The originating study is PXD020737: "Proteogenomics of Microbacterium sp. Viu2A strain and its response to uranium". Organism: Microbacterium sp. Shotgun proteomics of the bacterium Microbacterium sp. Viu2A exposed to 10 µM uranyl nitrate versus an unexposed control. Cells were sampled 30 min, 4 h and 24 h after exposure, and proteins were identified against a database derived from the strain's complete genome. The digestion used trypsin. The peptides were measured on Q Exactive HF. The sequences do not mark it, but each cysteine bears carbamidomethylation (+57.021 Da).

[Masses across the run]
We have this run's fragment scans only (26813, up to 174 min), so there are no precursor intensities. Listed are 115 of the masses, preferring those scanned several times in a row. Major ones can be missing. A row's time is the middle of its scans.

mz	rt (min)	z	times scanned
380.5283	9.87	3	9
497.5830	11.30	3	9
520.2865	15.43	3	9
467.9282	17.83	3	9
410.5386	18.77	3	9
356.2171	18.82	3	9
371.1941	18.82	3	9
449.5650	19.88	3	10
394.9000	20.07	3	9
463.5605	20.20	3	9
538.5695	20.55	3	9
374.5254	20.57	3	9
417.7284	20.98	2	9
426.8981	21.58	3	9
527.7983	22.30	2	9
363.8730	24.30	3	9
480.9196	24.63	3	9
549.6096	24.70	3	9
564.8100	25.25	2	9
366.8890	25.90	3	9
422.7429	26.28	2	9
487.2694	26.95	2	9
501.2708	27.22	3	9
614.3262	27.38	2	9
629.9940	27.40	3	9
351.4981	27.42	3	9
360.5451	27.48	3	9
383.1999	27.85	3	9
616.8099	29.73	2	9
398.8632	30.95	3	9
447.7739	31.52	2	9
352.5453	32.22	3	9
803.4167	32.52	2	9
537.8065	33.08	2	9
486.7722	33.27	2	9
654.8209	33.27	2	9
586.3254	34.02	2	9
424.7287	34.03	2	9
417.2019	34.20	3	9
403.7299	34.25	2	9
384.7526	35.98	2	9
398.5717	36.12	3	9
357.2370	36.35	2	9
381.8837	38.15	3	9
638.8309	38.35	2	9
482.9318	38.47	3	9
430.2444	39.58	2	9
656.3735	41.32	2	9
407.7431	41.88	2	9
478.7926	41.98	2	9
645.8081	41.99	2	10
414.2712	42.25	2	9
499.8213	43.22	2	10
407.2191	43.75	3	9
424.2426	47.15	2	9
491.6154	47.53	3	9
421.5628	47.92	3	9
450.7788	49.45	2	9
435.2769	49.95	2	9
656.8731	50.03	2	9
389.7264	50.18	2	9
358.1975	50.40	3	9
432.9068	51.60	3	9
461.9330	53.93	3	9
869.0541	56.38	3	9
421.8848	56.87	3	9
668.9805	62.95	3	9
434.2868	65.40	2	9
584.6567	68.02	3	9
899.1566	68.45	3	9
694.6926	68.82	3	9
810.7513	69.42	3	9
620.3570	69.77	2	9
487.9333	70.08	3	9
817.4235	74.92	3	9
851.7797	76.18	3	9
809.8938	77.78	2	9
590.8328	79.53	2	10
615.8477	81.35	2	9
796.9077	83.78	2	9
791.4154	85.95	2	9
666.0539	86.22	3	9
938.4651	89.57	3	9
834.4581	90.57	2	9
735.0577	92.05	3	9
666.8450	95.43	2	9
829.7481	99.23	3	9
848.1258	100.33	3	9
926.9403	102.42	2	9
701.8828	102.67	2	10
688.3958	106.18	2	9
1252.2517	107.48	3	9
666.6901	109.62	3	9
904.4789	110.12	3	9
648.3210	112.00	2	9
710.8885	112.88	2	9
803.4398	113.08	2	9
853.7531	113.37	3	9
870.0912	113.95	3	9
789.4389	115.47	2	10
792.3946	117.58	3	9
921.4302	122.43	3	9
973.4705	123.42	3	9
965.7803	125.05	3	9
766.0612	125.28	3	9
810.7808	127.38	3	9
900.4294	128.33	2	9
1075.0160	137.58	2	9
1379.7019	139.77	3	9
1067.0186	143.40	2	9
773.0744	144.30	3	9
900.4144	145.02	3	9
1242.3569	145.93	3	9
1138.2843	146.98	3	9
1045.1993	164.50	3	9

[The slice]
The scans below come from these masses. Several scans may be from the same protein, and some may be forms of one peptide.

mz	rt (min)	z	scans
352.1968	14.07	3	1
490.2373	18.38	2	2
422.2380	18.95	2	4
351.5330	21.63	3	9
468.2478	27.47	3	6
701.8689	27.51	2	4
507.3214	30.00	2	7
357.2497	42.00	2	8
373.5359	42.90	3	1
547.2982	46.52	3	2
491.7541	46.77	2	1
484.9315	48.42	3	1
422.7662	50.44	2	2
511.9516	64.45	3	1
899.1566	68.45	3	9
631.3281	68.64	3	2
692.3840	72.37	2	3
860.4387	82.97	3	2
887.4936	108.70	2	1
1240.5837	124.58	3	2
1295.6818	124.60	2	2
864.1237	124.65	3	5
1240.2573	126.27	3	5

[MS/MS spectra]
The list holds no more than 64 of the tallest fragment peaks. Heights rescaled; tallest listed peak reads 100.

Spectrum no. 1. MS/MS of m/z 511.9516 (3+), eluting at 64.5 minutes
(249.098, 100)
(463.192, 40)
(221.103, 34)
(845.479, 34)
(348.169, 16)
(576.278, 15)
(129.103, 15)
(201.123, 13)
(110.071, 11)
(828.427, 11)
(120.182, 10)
Marked peaks: y7 = 845.479, b2 +[-17.0265]-QH = 249.098, b3 +V = 348.169, b4 +D = 463.192, b5 +L = 576.278, y1-H2O = 129.103, a2 = 221.103, imm. H = 110.071
First choice: [-17.0265]-QHVDLIDDALKRK
Assignment confidence: 90%
Source protein: Ribosome recycling factor (frr, A0ACD4B1T8, Microbacterium maritypicum)

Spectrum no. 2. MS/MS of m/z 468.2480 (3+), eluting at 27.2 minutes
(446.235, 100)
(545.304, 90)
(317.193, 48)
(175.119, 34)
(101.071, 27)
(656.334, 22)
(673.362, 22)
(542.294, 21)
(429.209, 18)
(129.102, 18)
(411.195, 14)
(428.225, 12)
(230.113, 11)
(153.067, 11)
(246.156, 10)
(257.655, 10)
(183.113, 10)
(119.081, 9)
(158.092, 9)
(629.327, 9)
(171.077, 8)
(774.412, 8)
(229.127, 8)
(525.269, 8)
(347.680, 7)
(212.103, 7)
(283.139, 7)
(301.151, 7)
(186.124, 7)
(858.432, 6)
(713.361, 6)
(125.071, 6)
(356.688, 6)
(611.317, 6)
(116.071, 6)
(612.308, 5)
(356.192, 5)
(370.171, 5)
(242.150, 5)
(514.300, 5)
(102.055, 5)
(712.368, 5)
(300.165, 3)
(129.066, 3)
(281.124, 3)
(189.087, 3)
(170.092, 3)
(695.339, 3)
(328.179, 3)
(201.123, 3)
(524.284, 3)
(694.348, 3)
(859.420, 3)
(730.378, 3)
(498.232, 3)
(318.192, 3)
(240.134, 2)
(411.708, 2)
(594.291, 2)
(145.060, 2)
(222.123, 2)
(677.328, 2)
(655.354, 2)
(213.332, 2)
Marked peaks: y1 +R = 175.119, y2 +A = 246.156, y3 +A = 317.193, y4 +E = 446.235, y5 +V = 545.304, y6 +Q = 673.362, y7 +T = 774.412, b3 +DGK = 301.151, b4 +Q = 429.209, b5 +L = 542.294, b6 +S = 629.327, b7 +T = 730.378, b8 +Q = 858.432, y1-NH3 = 158.092, y2-NH3 = 229.127, y3-NH3 = 300.165, y4-H2O = 428.225, y6-H2O = 655.354, y6-NH3 = 656.334, y6-H2O 2+ = 328.179, b3-H2O = 283.139, b4-H2O = 411.195, b5-H2O = 524.284, b5-NH3 = 525.269, b6-H2O = 611.317, b7-H2O = 712.368, b7-H2O 2+ = 356.688, a2 = 145.060, a5 = 514.300, int. ST-H2O = 171.077, int. LS-H2O = 183.113, int. GK = 186.124, int. ST = 189.087, int. LS = 201.123, int. TQ-H2O = 212.103, int. TQ = 230.113, int. QL = 242.150, imm. Q = 101.071, imm. E = 102.055
First choice: DGKQLSTQVEAAR
Assignment confidence: 99%
Source protein: Sugar ABC transporter substrate-binding protein (xylF, A0A4Y4BA09, Microbacterium maritypicum)

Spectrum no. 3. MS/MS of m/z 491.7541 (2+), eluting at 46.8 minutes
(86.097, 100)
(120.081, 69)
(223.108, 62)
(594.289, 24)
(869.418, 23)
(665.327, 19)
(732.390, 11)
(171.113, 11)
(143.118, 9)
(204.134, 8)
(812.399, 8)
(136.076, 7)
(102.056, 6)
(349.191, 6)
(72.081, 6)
Marked peaks: y3 +MAK = 349.191, y6 +SSA = 594.289, y7 +A = 665.327, y8 +F = 812.399, y9 +G = 869.418, b2 +IG = 171.113, a2 = 143.118, imm. L/I = 86.097, imm. F = 120.081
First choice: IGFASSAMAK
Assignment confidence: 99%
Source protein: ABC transporter ATP-binding protein (NMQ05_08180, A0ACD4BAW6, Microbacterium maritypicum)

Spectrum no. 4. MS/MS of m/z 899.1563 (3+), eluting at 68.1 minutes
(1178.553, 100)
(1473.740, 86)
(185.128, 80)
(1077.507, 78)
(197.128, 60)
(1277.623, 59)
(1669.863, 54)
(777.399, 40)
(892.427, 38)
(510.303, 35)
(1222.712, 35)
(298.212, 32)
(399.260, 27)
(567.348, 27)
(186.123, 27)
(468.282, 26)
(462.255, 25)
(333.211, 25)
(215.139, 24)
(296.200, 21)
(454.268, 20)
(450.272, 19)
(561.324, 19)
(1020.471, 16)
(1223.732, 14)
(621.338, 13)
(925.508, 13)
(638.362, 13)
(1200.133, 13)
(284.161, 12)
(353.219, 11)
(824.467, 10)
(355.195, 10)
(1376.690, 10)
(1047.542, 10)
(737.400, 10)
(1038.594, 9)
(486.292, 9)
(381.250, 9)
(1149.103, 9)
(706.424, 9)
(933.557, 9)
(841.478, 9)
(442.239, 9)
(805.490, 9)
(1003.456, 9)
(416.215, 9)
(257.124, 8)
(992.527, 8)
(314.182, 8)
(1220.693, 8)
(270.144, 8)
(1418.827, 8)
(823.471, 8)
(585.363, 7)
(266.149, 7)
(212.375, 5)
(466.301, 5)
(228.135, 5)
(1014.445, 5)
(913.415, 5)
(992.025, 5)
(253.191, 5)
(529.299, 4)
Marked peaks: y3 +SVK = 333.211, y4 +E = 462.255, y5 +V = 561.324, y7 +SE = 777.399, y8 +D = 892.427, y10 +GQ = 1077.507, y11 +T = 1178.553, y12 +V = 1277.623, y13 +V = 1376.690, y14 +P = 1473.740, y16 +PV = 1669.863, y20 2+ = 992.025, y23 2+ +SVQ = 1149.103, b2 +AI = 185.128, b3 +I = 298.212, b4 +T = 399.260, b5 +S = 486.292, b6 +V = 585.363, b9 +QGA = 841.478, b13 = 1222.712, b15 +PV = 1418.827, y9-NH3 = 1003.456, y21-NH3 2+ = 1047.542, b4-H2O = 381.250, b5-H2O = 468.282, b6-H2O = 567.348, b9-H2O = 823.471, int. GK = 186.123, int. PV = 197.128, int. IT = 215.139, int. VQ = 228.135, int. QGA = 257.124, int. GAGK = 314.182, int. TSVQ = 416.215, int. PVVTG = 454.268, y20 2+ isotope = 992.527
First choice: AIITSVQGAGKPVPVVTGQDSEVESVK
Assignment confidence: 99%
Source protein: Sugar ABC transporter substrate-binding protein (xylF, A0A4Y4BA09, Microbacterium maritypicum)

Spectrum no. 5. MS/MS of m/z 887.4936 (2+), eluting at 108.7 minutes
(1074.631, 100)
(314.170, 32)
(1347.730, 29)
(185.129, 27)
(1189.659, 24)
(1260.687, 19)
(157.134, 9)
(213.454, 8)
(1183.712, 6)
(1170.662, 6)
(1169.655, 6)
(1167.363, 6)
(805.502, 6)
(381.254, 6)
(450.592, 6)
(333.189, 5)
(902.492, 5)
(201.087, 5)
Marked peaks: y7 = 805.502, y10 +PTA = 1074.631, y11 +D = 1189.659, y12 +A = 1260.687, y13 +S = 1347.730, b2 +LA = 185.129, b3 +E = 314.170, a2 = 157.134, int. AE = 201.087
First choice: LAELSADPTASFVLIAR
Assignment confidence: 90%
Source protein: anthranilate synthase (PWF71_09905, A0AAJ5SHN7, Microbacterium maritypicum)

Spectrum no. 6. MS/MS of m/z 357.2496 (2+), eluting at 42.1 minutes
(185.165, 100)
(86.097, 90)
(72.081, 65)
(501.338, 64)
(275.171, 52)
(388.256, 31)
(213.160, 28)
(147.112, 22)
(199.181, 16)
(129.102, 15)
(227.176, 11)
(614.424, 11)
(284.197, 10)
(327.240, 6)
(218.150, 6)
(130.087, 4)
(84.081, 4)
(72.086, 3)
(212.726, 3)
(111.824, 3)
Marked peaks: y1 +K = 147.112, y2 +A = 218.150, y3 +G = 275.171, y4 +I = 388.256, y5 +I = 501.338, y6 +I = 614.424, b2 +VI = 213.160, y1-H2O = 129.102, y1-NH3 = 130.087, a2 = 185.165, int. II-CO = 199.181, int. II = 227.176, int. IIG = 284.197, imm. V = 72.081, imm. K-NH3 = 84.081, imm. L/I = 86.097
First choice: VIIIGAK
Assignment confidence: 99%
Source protein: Sugar ABC transporter substrate-binding protein (xylF, A0A4Y4BA09, Microbacterium maritypicum)

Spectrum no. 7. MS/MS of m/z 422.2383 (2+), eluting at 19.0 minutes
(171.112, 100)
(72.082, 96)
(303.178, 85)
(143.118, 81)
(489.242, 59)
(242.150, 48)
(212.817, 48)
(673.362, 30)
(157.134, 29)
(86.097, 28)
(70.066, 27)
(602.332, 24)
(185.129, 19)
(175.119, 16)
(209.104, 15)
Marked peaks: y1 +R = 175.119, y3 +GA = 303.178, y5 +AD = 489.242, y6 +I = 602.332, y7 +A = 673.362, b2 +VA = 171.112, b3 +A = 242.150, a2 = 143.118, int. AI-CO = 157.134, int. AI = 185.129, imm. V = 72.082, imm. L/I = 86.097
First choice: VAAIADGAR
Assignment confidence: 99%
Source protein: 50S ribosomal protein L18 (rplR, A0ACD4B450, Microbacterium maritypicum)

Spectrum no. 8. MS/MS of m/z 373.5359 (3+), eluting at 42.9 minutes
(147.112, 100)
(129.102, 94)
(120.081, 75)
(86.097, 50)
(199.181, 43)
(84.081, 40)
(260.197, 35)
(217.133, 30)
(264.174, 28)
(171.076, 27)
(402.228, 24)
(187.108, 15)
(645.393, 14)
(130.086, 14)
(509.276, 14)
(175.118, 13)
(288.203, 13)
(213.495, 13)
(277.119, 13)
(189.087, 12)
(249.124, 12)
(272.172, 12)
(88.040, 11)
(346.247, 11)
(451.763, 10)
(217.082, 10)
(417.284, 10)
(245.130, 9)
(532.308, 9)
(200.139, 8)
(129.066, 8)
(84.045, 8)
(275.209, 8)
Marked peaks: y1 +R = 175.118, y2 +P = 272.172, y4 2+ +VR = 264.174, y6 2+ +FE = 402.228, y7 2+ +V = 451.763, y8 2+ +D = 509.276, b2 +TD = 217.082, a2 = 189.087, imm. E-H2O = 84.045, imm. D = 88.040, imm. F = 120.081
First choice: TDVFEVRPR
Assignment confidence: 99%
Source protein: ABC transporter ATP-binding protein (NMQ05_08180, A0ACD4BAW6, Microbacterium maritypicum)

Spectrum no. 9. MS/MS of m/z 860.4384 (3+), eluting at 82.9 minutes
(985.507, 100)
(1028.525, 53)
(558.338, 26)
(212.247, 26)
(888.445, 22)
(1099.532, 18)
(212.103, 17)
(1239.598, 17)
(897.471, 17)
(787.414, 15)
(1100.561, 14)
Marked peaks: y5 = 558.338, y7 +ND = 787.414, y8 +T = 888.445, y9 +P = 985.507, y10 +N = 1099.532, b8 = 897.471, b9 +M = 1028.525, b11 +PN = 1239.598, int. PN = 212.103
First choice: AIEQAIRDMPNLGANPTNDGNLVR
Assignment confidence: 90%
Source protein: Ribosome recycling factor (frr, A0ACD4B1T8, Microbacterium maritypicum)

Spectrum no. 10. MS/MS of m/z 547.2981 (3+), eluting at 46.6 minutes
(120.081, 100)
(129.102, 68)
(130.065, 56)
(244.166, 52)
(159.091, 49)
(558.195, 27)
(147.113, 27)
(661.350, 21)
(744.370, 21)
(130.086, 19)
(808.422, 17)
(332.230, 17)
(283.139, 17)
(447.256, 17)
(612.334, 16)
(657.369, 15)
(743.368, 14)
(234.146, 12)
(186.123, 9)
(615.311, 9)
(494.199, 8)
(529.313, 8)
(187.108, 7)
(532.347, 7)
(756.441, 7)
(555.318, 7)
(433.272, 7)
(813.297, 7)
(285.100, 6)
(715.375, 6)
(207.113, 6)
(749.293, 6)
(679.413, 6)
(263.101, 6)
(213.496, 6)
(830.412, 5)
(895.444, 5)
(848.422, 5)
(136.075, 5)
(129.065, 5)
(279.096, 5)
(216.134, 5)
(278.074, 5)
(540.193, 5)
Marked peaks: y1 +K = 147.113, y2 +P = 244.166, y5 +PVD = 555.318, y6 +G = 612.334, b2 +KG = 186.123, b5 +PFV = 529.313, b6 +Q = 657.369, b7 +V = 756.441, y1-H2O = 129.102, y1-NH3 = 130.086, b4-NH3 2+ = 207.113, int. QGP = 283.139, imm. F = 120.081
First choice: KGPFVQVSGQGPVDPK
Assignment confidence: 99%
Source protein: RidA family protein (NMQ05_05565, A0ACD4B9K1, Microbacterium maritypicum)
Further peaks fit a co-eluting peptide: HM[+15.9949]GTDWSFDVDGKK/3 at m/z 546.91, with b2 = 285.100, y3 = 332.230, y4 = 447.256, b5 = 558.195, y6 = 661.350, y7 = 808.422

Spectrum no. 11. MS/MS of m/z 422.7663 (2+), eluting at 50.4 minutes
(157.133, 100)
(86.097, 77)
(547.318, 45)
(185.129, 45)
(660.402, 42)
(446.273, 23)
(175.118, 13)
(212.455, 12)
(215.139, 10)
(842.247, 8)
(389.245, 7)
Marked peaks: y1 +R = 175.118, y4 +AIS = 446.273, y5 +T = 547.318, y6 +L = 660.402, b2 +AI = 185.129, a2 = 157.133, int. LT = 215.139, imm. L/I = 86.097
First choice: AILTAISR
Assignment confidence: 99%
Source protein: Lrp/AsnC family transcriptional regulator (NMQ05_14955, A0ACD4B4T7, Microbacterium maritypicum)

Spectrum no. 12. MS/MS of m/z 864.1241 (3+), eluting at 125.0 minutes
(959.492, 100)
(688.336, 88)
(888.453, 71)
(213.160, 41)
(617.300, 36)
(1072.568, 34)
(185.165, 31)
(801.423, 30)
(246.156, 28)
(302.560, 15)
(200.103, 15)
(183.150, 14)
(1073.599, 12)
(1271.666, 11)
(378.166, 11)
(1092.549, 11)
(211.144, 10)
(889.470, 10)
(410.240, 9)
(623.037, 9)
Marked peaks: y2 +AR = 246.156, y5 +NQE = 617.300, y6 +A = 688.336, y7 +L = 801.423, y8 +S = 888.453, y9 +A = 959.492, y10 +L = 1072.568, y12 +AQ = 1271.666, b2 +VL = 213.160, a2 = 185.165, int. PI-CO = 183.150, int. AQ = 200.103, int. PI = 211.144, int. VDY = 378.166, int. PIAQ = 410.240
First choice: VLVDYYGTPTPIAQLASLANQEAR
Assignment confidence: 90%
Source protein: Ribosome recycling factor (frr, A0ACD4B1T8, Microbacterium maritypicum)

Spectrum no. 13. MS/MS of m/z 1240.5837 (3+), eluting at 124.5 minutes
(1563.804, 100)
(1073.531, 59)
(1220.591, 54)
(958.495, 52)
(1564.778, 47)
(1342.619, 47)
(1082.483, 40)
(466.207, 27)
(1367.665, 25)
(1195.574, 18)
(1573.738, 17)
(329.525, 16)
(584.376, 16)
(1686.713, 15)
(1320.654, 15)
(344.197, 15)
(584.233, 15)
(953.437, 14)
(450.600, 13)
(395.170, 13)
Marked peaks: y5 = 584.376, y9 = 958.495, y10 +N[+0.9840] = 1073.531, y11 +F = 1220.591, y12 +F = 1367.665, y14 +PV = 1563.804, b4 = 395.170, b5 +A = 466.207, b9 = 953.437, b10 +E = 1082.483, b11 +L = 1195.574, b12 +F = 1342.619, b15 +SGS = 1573.738, int. PVF = 344.197, int. PDDANA = 584.233
First choice: AGHEAPYNIELFSGSPDDANAPVFFN[+0.9840]GAMDVLQPK
Assignment confidence: 90%
Source protein: Sugar ABC transporter substrate-binding protein (xylF, A0A4Y4BA09, Microbacterium maritypicum)

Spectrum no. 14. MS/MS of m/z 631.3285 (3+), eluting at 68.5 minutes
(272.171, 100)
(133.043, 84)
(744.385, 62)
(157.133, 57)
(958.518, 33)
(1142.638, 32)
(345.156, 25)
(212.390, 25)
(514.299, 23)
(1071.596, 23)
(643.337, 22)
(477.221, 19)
Marked peaks: y2 +PR = 272.171, y4 +IE = 514.299, y5 +E = 643.337, y6 +T = 744.385, y8 +TL = 958.518, y9 +L = 1071.596, y10 +A = 1142.638, b3 +LAC = 345.156, a2 = 157.133, int. PNGHA = 477.221, imm. C(cam) = 133.043
First choice: LACPNGHALTLTEIEPR
Assignment confidence: 99%
Source protein: UvrABC system protein A (uvrA, A0AAD4A0N0, Microbacterium maritypicum)

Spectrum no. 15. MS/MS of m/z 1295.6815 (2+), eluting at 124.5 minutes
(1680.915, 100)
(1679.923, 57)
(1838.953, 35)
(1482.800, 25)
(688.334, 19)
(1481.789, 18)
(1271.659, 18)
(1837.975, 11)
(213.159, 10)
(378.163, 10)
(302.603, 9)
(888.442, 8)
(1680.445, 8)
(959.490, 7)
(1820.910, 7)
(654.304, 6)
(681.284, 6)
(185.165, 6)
The same neutral mass as scan 12, in a different charge state and at about the same time. The peaks in common include scan 12's b2, y6, y8, y9 and y12.
Marked peaks: y6 = 688.334, y8 +SL = 888.442, y9 +A = 959.490, y12 +AQL = 1271.659, y14 +PI = 1481.789, y16 +PT = 1679.923, y18 +GT = 1837.975, b2 +VL = 213.159, a2 = 185.165, int. VDY = 378.163, y14 isotope = 1482.800, y16 isotope = 1680.915
First choice: VLVDYYGTPTPIAQLASLANQEAR
Assignment confidence: 90%
Source protein: Ribosome recycling factor (frr, A0ACD4B1T8, Microbacterium maritypicum)

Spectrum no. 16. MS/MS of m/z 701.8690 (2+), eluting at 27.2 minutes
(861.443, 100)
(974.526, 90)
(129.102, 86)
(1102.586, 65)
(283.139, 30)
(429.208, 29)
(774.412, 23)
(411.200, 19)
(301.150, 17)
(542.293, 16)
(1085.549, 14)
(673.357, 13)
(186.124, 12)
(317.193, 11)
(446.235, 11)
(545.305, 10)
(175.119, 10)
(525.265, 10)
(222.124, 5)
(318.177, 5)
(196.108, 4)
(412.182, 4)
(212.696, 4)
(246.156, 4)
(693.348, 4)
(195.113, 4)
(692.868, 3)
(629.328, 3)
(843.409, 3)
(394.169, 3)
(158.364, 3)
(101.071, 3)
Same neutral mass as scan 2, at another charge and at about the same time. The peaks in common include scan 2's b6, y1, y2, y3, y4, y5, y6 and y7.
Marked peaks: y1 +R = 175.119, y2 +A = 246.156, y3 +A = 317.193, y4 +E = 446.235, y5 +V = 545.305, y6 +Q = 673.357, y7 +T = 774.412, y8 +S = 861.443, y9 +L = 974.526, y10 +Q = 1102.586, b3 +DGK = 301.150, b4 +Q = 429.208, b5 +L = 542.293, b6 +S = 629.328, y10-NH3 = 1085.549, b3-H2O = 283.139, b4-H2O = 411.200, b4-NH3 = 412.182, b5-NH3 = 525.265, p-H2O 2+ = 692.868, p-NH3 2+ = 693.348, int. GK = 186.124, imm. Q = 101.071
First choice: DGKQLSTQVEAAR
Assignment confidence: 99%
Source protein: Sugar ABC transporter substrate-binding protein (xylF, A0A4Y4BA09, Microbacterium maritypicum)

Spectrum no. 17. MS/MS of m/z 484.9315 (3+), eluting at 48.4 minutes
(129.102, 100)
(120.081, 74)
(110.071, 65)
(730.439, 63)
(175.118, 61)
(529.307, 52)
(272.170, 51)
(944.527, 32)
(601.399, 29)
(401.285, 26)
Marked peaks: y1 +R = 175.118, y3 +LL = 401.285, y5 +TV = 601.399, y6 +E = 730.439, y8 +DV = 944.527, b3-H2O 2+ = 120.081, imm. H = 110.071
First choice: KGADHDVETVLLR
Assignment confidence: 90%
Source protein: Type I pantothenate kinase (coaA, A0ACD4B8N1, Microbacterium maritypicum)

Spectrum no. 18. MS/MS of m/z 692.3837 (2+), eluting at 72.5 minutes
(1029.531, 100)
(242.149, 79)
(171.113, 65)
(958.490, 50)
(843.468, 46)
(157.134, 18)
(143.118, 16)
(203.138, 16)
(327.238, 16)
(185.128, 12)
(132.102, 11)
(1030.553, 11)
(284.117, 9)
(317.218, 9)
Compared with scan 7, this peptide measures about 540.29 Da heavier. Shared peaks include scan 7's b2 and b3. Shifted by that mass: scan 7's y3 to 843.468 (y9 here), y5 to 1029.531 (y11 here).
Marked peaks: y1 +L = 132.102, y2 +A = 203.138, y9 = 843.468, y10 +D = 958.490, y11 +A = 1029.531, b2 +VA = 171.113, b3 +A = 242.149, y2-H2O = 185.128, a2 = 143.118
First choice: VAAIADGAREGGLAL
Assignment confidence: 99%
Source protein: 50S ribosomal protein L18 (rplR, A0ACD4B450, Microbacterium maritypicum)

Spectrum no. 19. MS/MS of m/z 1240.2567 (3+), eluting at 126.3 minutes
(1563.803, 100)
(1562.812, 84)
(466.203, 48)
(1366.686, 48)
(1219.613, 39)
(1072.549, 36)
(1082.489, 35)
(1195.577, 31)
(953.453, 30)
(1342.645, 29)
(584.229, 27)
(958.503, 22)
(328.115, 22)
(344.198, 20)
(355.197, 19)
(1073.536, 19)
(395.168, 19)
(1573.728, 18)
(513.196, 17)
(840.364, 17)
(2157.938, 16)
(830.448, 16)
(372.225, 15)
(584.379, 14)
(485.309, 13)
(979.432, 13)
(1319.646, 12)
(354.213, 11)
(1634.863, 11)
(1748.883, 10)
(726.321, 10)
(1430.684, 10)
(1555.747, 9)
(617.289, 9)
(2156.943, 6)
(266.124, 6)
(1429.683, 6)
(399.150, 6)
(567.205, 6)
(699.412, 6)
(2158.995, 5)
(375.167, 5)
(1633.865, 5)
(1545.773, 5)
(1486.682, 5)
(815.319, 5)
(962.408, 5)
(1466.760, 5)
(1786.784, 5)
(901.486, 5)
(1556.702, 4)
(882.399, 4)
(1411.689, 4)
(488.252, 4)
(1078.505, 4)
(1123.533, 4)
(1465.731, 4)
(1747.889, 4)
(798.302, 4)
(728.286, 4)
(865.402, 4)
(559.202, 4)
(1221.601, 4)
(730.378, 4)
Compared with scan 13, the neutral mass is about 0.98 Da lighter. Shared peaks include that scan's b5, b9, b10, b11, b12, b15, y5 and y9. Moved by the same mass: scan 13's y10 to 1072.549, y11 to 1219.613, y12 to 1366.686, y14 to 1562.812.
Marked peaks: y3 +QPK = 372.225, y4 +L = 485.309, y5 +V = 584.379, y6 +D = 699.412, y7 +M = 830.448, y8 +A = 901.486, y9 +G = 958.503, y10 +N = 1072.549, y11 +F = 1219.613, y12 +F = 1366.686, y13 +V = 1465.731, y14 +P = 1562.812, y15 +A = 1633.865, y16 +N = 1747.889, y20 2+ = 1073.536, b3 +AGH = 266.124, b4 +E = 395.168, b5 +A = 466.203, b7 +PY = 726.321, b8 +N = 840.364, b9 +I = 953.453, b10 +E = 1082.489, b11 +L = 1195.577, b12 +F = 1342.645, b13 +S = 1429.683, b14 +G = 1486.682, b15 +S = 1573.728, b21 = 2156.943, y3-H2O = 354.213, y3-NH3 = 355.197, y14-NH3 = 1545.773, b13-H2O = 1411.689, b15-H2O = 1555.747, b15-NH3 = 1556.702, int. PDD = 328.115, int. PVF = 344.198, int. PYN = 375.167, int. PDDA = 399.150, int. PYNI = 488.252, int. PDDAN = 513.196, int. PDDANA = 584.229, int. PYNIEL = 730.378, b13 isotope = 1430.684, y14 isotope = 1563.803
First choice: AGHEAPYNIELFSGSPDDANAPVFFNGAMDVLQPK
Assignment confidence: 99%
Source protein: Sugar ABC transporter substrate-binding protein (xylF, A0A4Y4BA09, Microbacterium maritypicum)

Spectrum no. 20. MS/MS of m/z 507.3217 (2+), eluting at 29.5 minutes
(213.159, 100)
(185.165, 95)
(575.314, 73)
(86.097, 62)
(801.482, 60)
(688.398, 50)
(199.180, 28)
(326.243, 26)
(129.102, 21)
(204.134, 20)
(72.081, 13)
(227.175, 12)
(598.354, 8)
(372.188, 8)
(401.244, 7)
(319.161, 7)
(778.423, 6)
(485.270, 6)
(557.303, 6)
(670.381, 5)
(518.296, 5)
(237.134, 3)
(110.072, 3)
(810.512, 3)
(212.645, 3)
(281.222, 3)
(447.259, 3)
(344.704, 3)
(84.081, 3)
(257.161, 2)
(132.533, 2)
Against scan 6, the neutral mass is about 300.14 Da heavier. The peaks in common include scan 6's b2. Moved by the same mass: that scan's y1 to 447.259 (y4 here), y2 to 518.296 (y5 here), y3 to 575.314 (y6 here), y4 to 688.398 (y7 here), y5 to 801.482 (y8 here).
Marked peaks: y2 +GK = 204.134, y3 +D = 319.161, y4 +K = 447.259, y5 +A = 518.296, y6 +G = 575.314, y7 +I = 688.398, y7 2+ = 344.704, y8 +I = 801.482, y8 2+ = 401.244, b2 +VI = 213.159, b3 +I = 326.243, b8 = 810.512, y1-H2O = 129.102, y6-H2O = 557.303, a2 = 185.165, int. II-CO = 199.180, int. II = 227.175, int. GAK = 257.161, int. GAKD = 372.188, imm. V = 72.081, imm. K-NH3 = 84.081, imm. L/I = 86.097
First choice: VIIIGAKDGK
Assignment confidence: 99%
Source protein: Sugar ABC transporter substrate-binding protein (xylF, A0A4Y4BA09, Microbacterium maritypicum)

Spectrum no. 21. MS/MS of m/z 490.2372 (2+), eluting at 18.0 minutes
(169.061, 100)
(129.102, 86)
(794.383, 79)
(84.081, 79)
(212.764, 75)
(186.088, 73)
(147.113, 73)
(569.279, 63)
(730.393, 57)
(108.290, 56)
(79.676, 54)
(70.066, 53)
Marked peaks: y1 +K = 147.113, y4 +M[+15.9949]FQ = 569.279, y6 +PQ = 794.383, b2 +AN = 186.088, y1-H2O = 129.102, y6-CH4SO = 730.393, b2-NH3 = 169.061, imm. P = 70.066, imm. K-NH3 = 84.081
First choice: ANPQM[+15.9949]FQK
Assignment confidence: 90%
Source protein: Ribosome recycling factor (frr, A0ACD4B1T8, Microbacterium maritypicum)

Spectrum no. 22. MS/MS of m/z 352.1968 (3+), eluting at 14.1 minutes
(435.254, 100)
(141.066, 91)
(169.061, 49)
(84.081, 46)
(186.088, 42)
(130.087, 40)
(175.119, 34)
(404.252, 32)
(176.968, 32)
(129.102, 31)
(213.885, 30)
Marked peaks: y1 +R = 175.119, y8 2+ = 435.254, b2 +AN = 186.088, b2-NH3 = 169.061
First choice: ANPGAIAERR
Assignment confidence: 60%
Source protein: SDR family NAD(P)-dependent oxidoreductase (F6W70_08195, A0AAD4A0A2, Microbacterium maritypicum), if the peptide is right

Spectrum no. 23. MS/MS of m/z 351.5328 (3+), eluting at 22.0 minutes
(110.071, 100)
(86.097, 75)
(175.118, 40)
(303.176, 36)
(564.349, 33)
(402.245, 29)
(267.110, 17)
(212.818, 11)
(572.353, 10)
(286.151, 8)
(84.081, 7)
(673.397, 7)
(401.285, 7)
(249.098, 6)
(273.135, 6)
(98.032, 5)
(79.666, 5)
Marked peaks: y1 +R = 175.118, y2 +Q = 303.176, y3 +V = 402.245, y5 +GL = 572.353, y6 +T = 673.397, y2-NH3 = 286.151, int. EH-H2O = 249.098, int. EH = 267.110, imm. L/I = 86.097, imm. H = 110.071
First choice: LEHTGLVQR
Assignment confidence: 99%
Source protein: GntR family transcriptional regulator (PWF71_02420, A0AAJ6AP43, Microbacterium maritypicum)

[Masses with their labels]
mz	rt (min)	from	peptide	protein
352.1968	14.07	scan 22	ANPGAIAERR (uncertain)	SDR family NAD(P)-dependent oxidoreductase (A0AAD4A0A2), if the peptide is right
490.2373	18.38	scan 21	ANPQM[+15.9949]FQK	frr
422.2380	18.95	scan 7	VAAIADGAR	rplR
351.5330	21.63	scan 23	LEHTGLVQR	GntR family transcriptional regulator (A0AAJ6AP43)
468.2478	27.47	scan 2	DGKQLSTQVEAAR	xylF
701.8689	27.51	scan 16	DGKQLSTQVEAAR	xylF
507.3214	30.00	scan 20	VIIIGAKDGK	xylF
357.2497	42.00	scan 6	VIIIGAK	xylF
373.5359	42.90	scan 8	TDVFEVRPR	ABC transporter ATP-binding protein (A0ACD4BAW6)
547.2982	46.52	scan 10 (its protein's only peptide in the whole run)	KGPFVQVSGQGPVDPK	RidA family protein (A0ACD4B9K1) (rests on one peptide)
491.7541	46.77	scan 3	IGFASSAMAK	ABC transporter ATP-binding protein (A0ACD4BAW6)
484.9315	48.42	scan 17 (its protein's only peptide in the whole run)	KGADHDVETVLLR	coaA (rests on one peptide)
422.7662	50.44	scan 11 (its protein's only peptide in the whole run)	AILTAISR	Lrp/AsnC family transcriptional regulator (A0ACD4B4T7) (rests on one peptide)
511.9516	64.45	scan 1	[-17.0265]-QHVDLIDDALKRK	frr
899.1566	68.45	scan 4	AIITSVQGAGKPVPVVTGQDSEVESVK	xylF
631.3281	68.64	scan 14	LACPNGHALTLTEIEPR	uvrA
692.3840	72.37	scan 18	VAAIADGAREGGLAL	rplR
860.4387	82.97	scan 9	AIEQAIRDMPNLGANPTNDGNLVR	frr
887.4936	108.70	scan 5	LAELSADPTASFVLIAR	anthranilate synthase (A0AAJ5SHN7)
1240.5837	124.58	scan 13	AGHEAPYNIELFSGSPDDANAPVFFN[+0.9840]GAMDVLQPK	xylF
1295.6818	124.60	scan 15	VLVDYYGTPTPIAQLASLANQEAR	frr
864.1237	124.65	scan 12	VLVDYYGTPTPIAQLASLANQEAR	frr
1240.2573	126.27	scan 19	AGHEAPYNIELFSGSPDDANAPVFFNGAMDVLQPK	xylF

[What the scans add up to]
- Scans 1, 9, 12, 15 and 21: 4 peptides of Ribosome recycling factor (frr, A0ACD4B1T8, Microbacterium maritypicum). These scans cover residues 32-63, 77-100 and 165-177 of its 184 residues.
- Scans 2, 4, 6, 13, 16, 19 and 20: 5 peptides of Sugar ABC transporter substrate-binding protein (xylF, A0A4Y4BA09, Microbacterium maritypicum). These scans cover residues 105-124, 170-204 and 262-288 of its 371 residues.
- Scans 3 and 8: 2 peptides of ABC transporter ATP-binding protein (NMQ05_08180, A0ACD4BAW6, Microbacterium maritypicum). These scans cover residues 71-89 of its 261 residues.
- Scans 7 and 18: 2 peptides of 50S ribosomal protein L18 (rplR, A0ACD4B450, Microbacterium maritypicum). These scans cover residues 105-119 of its 119 residues.